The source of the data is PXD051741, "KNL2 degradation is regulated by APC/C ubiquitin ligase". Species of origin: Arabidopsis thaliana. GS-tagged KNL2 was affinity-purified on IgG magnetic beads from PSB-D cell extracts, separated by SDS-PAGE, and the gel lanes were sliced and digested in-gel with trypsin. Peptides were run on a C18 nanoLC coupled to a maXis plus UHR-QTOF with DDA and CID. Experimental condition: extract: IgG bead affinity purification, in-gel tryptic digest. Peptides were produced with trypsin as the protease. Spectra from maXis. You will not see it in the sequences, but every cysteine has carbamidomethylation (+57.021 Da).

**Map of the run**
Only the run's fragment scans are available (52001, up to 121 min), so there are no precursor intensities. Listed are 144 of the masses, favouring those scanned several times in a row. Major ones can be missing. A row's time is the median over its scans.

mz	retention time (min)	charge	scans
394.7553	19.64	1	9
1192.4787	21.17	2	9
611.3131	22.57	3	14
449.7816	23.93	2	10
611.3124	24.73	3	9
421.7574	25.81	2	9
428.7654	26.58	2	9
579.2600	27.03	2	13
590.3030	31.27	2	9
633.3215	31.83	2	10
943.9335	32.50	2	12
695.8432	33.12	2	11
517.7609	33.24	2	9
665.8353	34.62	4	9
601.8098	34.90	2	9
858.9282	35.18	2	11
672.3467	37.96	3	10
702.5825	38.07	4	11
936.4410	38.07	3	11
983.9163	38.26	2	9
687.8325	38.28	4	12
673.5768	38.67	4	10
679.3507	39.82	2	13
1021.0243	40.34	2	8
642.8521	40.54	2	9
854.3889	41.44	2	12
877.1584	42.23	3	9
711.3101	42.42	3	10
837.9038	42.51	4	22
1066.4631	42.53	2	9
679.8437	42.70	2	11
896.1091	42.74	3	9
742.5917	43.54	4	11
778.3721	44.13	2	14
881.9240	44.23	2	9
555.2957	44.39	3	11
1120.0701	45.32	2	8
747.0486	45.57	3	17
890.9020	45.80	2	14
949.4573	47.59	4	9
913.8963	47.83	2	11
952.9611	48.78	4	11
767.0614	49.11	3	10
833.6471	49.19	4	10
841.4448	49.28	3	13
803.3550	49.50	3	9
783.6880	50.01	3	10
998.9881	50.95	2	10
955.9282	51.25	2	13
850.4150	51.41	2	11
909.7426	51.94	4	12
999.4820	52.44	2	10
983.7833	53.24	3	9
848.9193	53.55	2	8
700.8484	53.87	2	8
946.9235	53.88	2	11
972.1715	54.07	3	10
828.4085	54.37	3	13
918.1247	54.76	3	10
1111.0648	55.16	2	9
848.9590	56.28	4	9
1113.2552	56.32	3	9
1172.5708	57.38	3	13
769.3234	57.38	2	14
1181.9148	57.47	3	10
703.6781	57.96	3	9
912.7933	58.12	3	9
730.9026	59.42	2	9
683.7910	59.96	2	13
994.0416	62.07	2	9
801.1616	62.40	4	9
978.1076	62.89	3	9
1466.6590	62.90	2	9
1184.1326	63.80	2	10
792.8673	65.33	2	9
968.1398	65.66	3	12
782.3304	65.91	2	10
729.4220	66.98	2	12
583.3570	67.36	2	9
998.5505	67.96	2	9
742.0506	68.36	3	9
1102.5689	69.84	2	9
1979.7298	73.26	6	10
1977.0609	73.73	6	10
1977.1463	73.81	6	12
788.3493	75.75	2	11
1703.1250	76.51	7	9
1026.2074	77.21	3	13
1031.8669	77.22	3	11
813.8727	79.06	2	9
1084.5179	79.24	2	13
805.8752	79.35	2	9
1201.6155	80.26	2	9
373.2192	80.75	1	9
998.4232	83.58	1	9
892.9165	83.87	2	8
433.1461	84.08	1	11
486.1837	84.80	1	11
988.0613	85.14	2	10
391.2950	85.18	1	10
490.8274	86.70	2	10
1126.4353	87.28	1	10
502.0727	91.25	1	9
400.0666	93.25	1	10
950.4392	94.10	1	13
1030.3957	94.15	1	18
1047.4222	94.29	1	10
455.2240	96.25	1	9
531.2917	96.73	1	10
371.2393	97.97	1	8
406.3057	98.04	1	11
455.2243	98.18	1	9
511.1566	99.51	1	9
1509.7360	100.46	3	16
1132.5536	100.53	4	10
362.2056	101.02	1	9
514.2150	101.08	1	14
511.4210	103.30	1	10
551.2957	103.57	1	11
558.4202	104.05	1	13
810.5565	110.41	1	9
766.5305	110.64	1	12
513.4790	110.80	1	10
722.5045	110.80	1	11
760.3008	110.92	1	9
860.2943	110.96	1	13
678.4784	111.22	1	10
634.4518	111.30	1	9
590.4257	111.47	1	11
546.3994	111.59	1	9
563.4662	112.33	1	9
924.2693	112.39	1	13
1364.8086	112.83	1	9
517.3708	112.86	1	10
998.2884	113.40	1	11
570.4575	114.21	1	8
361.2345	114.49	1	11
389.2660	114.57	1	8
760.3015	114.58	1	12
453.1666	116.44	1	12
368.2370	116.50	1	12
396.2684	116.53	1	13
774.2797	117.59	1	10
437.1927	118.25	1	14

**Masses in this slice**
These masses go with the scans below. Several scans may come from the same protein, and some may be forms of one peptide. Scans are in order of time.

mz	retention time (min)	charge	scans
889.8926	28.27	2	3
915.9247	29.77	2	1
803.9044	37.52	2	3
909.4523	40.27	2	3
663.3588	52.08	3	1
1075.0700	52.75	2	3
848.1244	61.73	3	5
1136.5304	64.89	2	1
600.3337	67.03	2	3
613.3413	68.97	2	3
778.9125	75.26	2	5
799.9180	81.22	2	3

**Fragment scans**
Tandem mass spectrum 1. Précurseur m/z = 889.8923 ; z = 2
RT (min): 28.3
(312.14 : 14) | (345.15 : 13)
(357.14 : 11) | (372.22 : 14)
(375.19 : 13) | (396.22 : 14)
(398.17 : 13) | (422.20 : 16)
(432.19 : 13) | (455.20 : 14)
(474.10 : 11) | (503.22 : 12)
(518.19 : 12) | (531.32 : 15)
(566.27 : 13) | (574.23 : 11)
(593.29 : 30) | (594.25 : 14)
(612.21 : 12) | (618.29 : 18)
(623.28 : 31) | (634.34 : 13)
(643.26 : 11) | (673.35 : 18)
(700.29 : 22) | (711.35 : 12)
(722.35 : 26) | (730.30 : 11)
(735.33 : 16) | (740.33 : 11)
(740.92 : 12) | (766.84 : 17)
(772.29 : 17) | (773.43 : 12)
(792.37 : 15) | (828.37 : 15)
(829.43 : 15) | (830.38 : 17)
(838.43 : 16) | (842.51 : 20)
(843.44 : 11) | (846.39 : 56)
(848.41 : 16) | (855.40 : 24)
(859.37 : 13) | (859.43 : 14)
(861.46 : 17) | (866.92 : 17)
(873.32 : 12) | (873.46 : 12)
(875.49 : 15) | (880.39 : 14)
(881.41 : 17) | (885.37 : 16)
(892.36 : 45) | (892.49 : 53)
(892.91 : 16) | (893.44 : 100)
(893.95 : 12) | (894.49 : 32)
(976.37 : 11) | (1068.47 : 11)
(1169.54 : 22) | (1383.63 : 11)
Peak assignments: 566.27: y4 | 623.28: y5 | 722.35: y6 | 885.37: b10 | 1068.47: y10 | 1169.54: y11
Possible sequences:
1) YGGSSSATSSTAVGFDER, probability 0.90

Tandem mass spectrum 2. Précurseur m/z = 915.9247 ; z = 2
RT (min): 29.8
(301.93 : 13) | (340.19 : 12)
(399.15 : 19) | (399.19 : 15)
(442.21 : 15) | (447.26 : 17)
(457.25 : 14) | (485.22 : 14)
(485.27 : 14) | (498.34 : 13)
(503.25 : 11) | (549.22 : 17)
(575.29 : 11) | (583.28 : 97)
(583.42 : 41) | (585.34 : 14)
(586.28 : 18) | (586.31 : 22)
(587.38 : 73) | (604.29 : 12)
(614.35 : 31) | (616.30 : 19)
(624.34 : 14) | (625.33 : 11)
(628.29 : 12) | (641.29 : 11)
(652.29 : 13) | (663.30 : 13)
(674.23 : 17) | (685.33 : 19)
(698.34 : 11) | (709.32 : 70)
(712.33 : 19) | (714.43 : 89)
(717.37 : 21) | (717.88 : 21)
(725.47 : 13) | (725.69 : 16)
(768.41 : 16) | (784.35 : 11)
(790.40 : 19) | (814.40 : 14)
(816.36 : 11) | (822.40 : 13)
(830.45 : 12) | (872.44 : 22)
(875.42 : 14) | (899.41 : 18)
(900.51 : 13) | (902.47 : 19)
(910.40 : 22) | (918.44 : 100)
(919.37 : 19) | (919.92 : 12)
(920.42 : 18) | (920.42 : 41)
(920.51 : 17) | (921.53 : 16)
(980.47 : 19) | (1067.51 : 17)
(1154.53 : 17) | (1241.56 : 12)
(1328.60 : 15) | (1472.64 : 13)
Peak assignments: 503.25: b6 | 652.29: y5 | 709.32: y6 | 822.40: y7 | 875.42: y8-H2O | 980.47: y9 | 1067.51: y10 | 1154.53: y11 | 1241.56: y12 | 1328.60: y13 | 1472.64: y15
Possible sequences:
1) SLSAGSSSSSSAIGNESFR, probability 0.90

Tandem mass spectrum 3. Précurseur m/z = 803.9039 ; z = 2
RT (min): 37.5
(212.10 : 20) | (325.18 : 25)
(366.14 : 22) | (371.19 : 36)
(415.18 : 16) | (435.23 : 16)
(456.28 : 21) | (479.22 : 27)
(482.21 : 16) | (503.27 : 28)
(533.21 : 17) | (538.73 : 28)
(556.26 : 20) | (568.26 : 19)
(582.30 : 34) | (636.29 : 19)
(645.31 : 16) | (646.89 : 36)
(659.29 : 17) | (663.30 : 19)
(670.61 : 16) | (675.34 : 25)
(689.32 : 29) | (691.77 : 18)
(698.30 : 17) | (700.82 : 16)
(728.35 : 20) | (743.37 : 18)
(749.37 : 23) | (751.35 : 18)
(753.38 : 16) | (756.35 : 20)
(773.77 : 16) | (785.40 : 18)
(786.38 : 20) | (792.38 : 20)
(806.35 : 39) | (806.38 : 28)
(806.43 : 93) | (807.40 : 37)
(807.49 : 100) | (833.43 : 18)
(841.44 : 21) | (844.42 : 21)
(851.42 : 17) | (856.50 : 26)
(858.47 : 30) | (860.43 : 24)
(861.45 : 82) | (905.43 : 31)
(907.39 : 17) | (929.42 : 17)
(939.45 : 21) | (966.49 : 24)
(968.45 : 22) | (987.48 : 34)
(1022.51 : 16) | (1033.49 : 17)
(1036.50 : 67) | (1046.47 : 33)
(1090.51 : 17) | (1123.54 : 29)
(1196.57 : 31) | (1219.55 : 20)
Peak assignments: 371.19: b4 | 503.27: y4 | 675.34: y6 | 939.45: y8 | 1036.50: y9 | 1123.54: y10
Possible sequences:
1) ALADISPYTTAQEAR, probability 0.90

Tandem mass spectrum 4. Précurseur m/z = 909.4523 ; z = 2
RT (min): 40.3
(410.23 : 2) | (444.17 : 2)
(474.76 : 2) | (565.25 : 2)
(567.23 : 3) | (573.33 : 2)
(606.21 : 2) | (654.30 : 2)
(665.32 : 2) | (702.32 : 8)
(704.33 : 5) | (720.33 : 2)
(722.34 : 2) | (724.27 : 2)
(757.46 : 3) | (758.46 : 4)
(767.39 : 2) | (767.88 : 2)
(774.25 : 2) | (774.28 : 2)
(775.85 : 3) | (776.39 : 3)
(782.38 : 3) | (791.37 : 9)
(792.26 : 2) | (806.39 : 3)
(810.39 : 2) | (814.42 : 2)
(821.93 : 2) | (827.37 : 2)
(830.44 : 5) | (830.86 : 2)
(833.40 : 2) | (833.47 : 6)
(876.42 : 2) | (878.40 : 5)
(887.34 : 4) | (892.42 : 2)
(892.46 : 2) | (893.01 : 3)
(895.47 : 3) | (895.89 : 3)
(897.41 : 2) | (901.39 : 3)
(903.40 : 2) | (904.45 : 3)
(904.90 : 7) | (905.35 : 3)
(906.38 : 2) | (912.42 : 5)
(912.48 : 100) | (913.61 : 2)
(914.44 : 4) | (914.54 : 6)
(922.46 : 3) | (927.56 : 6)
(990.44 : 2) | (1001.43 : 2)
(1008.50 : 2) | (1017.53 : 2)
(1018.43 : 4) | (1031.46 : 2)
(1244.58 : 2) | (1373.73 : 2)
Peak assignments: 573.33: y5 | 757.46: y7 | 767.39: y14^2 | 927.56: y9 | 1373.73: y13
Possible sequences:
1) AVNCTDTEGIALNQLAK, probability 0.85

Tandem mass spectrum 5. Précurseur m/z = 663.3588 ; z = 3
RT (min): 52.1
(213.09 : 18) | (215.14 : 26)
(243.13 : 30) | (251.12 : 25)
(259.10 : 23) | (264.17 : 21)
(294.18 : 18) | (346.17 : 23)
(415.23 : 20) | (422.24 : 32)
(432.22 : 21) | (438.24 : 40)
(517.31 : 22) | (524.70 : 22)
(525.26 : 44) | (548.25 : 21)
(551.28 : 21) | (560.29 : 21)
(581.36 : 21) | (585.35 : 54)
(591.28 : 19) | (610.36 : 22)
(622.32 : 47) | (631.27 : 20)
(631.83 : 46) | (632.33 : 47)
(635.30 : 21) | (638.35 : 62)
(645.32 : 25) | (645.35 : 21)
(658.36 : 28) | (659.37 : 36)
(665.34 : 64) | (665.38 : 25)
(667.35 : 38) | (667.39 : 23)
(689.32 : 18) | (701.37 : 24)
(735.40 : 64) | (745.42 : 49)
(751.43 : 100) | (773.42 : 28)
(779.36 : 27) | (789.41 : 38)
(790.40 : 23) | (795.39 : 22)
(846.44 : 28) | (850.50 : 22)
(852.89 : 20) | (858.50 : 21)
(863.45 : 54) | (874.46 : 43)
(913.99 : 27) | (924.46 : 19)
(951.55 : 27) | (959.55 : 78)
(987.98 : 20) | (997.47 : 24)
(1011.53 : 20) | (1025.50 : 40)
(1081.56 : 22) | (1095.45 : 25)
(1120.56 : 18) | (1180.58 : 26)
Peak assignments: 438.24: y4 | 525.26: y5 | 610.36: b6 | 638.35: y6 | 667.35: b12-NH3^2 | 745.42: a7 | 751.43: y7 | 773.42: b7 | 850.50: y8 | 874.46: b8 | 951.55: y9 | 1120.56: b10-H2O
Possible sequences:
1) GLKPDVYTYTVIISGYAK, probability 0.98
Likely interfering peptide: ELAFQLAEQFK [z=2] - 243.13: b2 | 294.18: y2 | 422.24: y3 | 551.28: y4 | 622.32: y5 | 735.40: y6 | 863.45: y7 | 1081.56: y9

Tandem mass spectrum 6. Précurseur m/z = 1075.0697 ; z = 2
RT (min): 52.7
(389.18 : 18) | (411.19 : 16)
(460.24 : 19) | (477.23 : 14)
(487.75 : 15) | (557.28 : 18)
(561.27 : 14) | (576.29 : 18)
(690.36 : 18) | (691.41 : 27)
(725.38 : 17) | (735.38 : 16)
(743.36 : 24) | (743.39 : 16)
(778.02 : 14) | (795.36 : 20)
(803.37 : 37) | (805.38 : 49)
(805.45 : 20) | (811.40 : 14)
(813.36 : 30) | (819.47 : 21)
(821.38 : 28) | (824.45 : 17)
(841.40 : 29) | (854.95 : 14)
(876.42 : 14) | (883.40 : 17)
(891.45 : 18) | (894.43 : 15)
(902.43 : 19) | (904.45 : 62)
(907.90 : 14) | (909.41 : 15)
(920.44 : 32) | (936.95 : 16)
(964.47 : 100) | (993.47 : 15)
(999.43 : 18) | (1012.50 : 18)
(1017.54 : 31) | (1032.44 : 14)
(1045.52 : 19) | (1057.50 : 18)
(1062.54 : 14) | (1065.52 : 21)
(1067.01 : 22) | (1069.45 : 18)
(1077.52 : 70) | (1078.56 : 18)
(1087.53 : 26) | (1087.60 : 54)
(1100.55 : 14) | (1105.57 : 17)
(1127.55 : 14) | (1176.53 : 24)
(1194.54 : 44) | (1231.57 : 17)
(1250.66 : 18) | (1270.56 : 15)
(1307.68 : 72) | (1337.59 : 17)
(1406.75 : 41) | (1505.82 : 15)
Peak assignments: 725.38: b7-H2O | 743.39: b7 | 824.45: b8-H2O | 1045.52: b10-NH3 | 1062.54: b10 | 1087.60: y11 | 1250.66: y12 | 1307.68: y13 | 1406.75: y14 | 1505.82: y15
Possible sequences:
1) LQDSVTVVGYPLGGDTISVTK, probability 0.90

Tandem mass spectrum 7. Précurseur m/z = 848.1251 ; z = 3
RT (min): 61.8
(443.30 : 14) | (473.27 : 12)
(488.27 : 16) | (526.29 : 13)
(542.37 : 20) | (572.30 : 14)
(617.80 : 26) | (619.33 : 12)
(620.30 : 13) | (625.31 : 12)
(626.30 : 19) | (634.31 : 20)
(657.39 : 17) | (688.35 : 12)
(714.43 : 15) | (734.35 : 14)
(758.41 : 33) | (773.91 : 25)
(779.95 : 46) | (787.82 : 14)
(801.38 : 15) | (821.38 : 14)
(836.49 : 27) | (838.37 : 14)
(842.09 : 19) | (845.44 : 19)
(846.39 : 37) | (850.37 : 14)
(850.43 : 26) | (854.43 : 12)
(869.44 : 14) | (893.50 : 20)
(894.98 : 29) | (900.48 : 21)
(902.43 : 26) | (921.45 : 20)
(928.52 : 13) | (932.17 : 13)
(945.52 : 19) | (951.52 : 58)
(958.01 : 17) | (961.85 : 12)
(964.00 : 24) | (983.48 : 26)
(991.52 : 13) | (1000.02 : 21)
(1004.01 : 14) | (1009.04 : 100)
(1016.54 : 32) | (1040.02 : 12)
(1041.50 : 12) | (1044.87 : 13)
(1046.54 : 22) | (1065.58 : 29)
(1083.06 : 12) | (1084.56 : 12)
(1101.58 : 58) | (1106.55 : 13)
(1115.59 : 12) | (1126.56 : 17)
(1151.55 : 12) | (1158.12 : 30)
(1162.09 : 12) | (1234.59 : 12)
Peak assignments: 443.30: y4 | 542.37: y5 | 657.39: y6 | 773.91: y14^2 | 894.98: y16^2 | 951.52: y17^2 | 1000.02: y18-NH3^2 | 1065.58: b9-H2O | 1101.58: y19^2 | 1158.12: y20^2
Possible sequences:
1) INLWNLEISNQSFNIVDVKPAK, probability 0.90

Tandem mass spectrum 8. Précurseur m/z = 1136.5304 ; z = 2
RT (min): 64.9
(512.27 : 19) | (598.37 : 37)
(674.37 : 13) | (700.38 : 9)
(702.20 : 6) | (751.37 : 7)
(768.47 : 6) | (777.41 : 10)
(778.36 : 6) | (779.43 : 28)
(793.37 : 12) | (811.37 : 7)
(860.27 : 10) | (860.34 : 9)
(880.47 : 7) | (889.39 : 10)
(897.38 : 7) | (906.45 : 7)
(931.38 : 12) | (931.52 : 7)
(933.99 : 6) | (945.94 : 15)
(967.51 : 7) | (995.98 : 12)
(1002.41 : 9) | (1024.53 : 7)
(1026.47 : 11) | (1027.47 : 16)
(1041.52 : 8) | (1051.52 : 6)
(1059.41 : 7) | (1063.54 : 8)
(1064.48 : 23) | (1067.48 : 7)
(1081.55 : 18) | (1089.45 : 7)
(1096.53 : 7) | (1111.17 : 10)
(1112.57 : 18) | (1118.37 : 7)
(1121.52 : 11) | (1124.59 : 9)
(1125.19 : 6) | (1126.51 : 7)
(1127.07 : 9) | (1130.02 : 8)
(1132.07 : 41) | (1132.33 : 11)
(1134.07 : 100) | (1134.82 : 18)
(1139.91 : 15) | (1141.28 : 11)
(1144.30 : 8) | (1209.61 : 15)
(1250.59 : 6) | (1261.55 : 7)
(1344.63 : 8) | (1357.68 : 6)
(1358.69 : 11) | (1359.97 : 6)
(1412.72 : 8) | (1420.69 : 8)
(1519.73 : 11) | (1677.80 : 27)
Peak assignments: 700.38: y5 | 860.34: b8 | 931.38: b9 | 1002.41: b10 | 1089.45: b11 | 1112.57: y9 | 1412.72: y13
Possible sequences:
1) (ac)-M(ox)NGGDEVVAASADPSLPLEWR, probability 0.90

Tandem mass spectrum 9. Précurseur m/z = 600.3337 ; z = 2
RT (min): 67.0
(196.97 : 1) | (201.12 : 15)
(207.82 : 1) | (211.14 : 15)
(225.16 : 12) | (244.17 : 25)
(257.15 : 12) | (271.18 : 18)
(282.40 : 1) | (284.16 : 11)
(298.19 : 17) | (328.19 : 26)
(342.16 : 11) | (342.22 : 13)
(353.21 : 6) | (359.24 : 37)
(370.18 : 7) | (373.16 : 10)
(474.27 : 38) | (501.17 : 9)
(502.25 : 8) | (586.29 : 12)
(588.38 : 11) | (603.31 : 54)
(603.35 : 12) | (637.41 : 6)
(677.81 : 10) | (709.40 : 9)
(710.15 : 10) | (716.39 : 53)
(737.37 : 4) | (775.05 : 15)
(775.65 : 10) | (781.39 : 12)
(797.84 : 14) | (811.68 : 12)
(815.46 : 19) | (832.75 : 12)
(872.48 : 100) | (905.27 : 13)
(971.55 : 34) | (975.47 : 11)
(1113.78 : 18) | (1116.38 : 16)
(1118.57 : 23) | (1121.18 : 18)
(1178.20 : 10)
Peak assignments: 201.12: a2 | 271.18: y2-NH3 | 328.19: b3 | 342.22: y3-NH3 | 359.24: y3 | 474.27: y4 | 586.29: y5-NH3 | 603.31: y5 | 716.39: y6 | 815.46: y7 | 872.48: y8 | 971.55: y9
Possible sequences:
1) DLVGVLEDAIR, probability 0.99

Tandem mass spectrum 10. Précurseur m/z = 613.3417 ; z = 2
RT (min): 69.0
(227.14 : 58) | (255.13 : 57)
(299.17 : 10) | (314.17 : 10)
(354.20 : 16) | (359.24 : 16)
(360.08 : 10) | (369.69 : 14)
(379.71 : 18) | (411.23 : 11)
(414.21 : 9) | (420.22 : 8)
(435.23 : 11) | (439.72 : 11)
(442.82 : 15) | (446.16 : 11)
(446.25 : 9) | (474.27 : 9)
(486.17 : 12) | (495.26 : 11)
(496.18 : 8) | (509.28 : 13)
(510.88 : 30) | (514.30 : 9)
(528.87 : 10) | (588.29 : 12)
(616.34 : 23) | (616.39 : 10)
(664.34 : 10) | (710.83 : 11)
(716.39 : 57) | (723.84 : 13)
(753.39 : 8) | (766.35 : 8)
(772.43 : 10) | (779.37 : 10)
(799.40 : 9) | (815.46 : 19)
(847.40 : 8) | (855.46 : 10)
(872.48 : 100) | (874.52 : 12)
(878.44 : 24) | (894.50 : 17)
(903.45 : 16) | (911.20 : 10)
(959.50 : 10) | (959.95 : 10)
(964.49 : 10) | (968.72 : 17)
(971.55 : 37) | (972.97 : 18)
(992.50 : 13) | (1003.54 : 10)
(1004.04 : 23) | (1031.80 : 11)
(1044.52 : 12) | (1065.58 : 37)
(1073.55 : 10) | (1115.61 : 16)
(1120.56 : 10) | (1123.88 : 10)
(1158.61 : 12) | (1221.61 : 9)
Relative to scan 9, this peptide measures about 26.02 Da heavier. Shared peaks include that scan's y3, y4, y6, y7, y8 and y9. Shifted by that mass: scan 9's b3 to 354.20.
Peak assignments: 227.14: a2 | 255.13: b2 | 354.20: b3 | 359.24: y3 | 411.23: b4 | 474.27: y4 | 716.39: y6 | 815.46: y7 | 855.46: y8-NH3 | 872.48: y8 | 971.55: y9
Possible sequences:
1) (+26)-DLVGVLEDAIR, probability 0.85

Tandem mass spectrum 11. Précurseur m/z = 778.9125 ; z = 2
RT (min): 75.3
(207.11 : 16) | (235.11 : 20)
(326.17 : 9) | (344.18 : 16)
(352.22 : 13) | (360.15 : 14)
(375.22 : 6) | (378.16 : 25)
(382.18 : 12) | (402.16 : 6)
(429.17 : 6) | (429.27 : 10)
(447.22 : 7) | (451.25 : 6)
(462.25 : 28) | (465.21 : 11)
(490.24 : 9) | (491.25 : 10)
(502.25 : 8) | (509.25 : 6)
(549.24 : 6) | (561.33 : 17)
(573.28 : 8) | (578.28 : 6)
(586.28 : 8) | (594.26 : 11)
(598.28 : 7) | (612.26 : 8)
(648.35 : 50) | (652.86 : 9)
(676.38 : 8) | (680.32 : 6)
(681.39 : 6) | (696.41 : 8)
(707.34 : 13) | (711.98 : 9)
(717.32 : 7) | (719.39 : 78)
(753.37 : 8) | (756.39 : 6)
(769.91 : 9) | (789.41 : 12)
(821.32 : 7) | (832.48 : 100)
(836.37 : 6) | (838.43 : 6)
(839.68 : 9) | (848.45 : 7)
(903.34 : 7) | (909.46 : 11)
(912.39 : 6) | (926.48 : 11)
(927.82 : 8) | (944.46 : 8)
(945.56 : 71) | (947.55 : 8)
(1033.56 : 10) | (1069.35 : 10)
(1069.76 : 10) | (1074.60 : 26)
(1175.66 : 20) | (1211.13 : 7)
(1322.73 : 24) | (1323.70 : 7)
Peak assignments: 207.11: a2 | 235.11: b2 | 326.17: TEI-H2O internal | 344.18: TEI internal | 360.15: FTE-H2O internal | 375.22: y3 | 378.16: FTE internal | 382.18: b3 | 462.25: y4 | 465.21: b4-H2O | 491.25: FTEI internal | 561.33: y5 | 594.26: b5-H2O | 612.26: b5 | 648.35: y6 | 652.86: y12-H2O^2 | 707.34: b6-H2O | 719.39: y7 | 769.91: precursor-H2O^2 | 832.48: y8 | 838.43: b7 | 909.46: b8 | 945.56: y9 | 1074.60: y10 | 1175.66: y11 | 1322.73: y12
Possible sequences:
1) SFFTEIIASVSDIK, probability 0.99

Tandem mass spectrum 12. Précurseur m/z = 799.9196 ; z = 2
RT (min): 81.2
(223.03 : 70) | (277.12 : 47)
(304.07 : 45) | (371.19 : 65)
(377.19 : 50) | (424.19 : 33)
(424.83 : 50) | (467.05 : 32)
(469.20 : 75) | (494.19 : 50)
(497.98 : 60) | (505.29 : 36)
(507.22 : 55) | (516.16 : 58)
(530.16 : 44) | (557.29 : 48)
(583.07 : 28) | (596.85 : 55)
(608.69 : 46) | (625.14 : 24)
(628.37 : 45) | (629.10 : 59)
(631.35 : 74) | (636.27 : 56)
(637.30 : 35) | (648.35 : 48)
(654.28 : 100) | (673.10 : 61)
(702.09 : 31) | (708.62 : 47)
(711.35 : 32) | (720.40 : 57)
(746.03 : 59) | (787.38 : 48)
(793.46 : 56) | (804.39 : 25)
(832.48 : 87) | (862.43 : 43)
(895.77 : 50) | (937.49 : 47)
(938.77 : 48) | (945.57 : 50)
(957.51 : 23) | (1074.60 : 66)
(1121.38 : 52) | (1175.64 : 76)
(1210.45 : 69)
Peak assignments: 277.12: b2 | 424.19: b3 | 507.22: b4-H2O | 636.27: b5-H2O | 648.35: y6 | 654.28: b5 | 832.48: y8 | 862.43: b7-H2O | 945.57: y9 | 1074.60: y10 | 1175.64: y11
Possible sequences:
1) (ac)-SFFTEIIASVSDIK, probability 0.40

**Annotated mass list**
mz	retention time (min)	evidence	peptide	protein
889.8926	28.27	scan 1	YGGSSSATSSTAVGFDER	HDA15
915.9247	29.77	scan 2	SLSAGSSSSSSAIGNESFR	non-specific serine/threonine protein kinase (A0A7G2EUW0)
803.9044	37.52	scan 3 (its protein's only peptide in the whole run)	ALADISPYTTAQEAR	hypothetical protein (A0A7G2EF98) (rests on one peptide)
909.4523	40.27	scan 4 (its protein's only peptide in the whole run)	AVNCTDTEGIALNQLAK	APC8 (rests on one peptide)
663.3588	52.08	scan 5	GLKPDVYTYTVIISGYAK	At3g02650
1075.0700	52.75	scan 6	LQDSVTVVGYPLGGDTISVTK	DEGP2
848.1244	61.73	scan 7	INLWNLEISNQSFNIVDVKPAK	PP2AB1
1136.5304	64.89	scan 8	(ac)-M(ox)NGGDEVVAASADPSLPLEWR	PP2AB1
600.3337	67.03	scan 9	DLVGVLEDAIR	CPN60B1 (or a close relative)
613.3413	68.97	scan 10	(+26)-DLVGVLEDAIR	CPN60B1 (or a close relative)
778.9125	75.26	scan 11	SFFTEIIASVSDIK	PP2AB1
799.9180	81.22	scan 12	(ac)-SFFTEIIASVSDIK (only a guess)	PP2AB1, if the peptide is right

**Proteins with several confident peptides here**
- Scans 7, 8 and 11: 3 peptides of Serine/threonine protein phosphatase 2A 55 kDa regulatory subunit B alpha isoform (PP2AB1, Q38821). These scans cover residues 1-21, 257-278 and 336-349 of its 513 residues. Scan 12 may belong here too.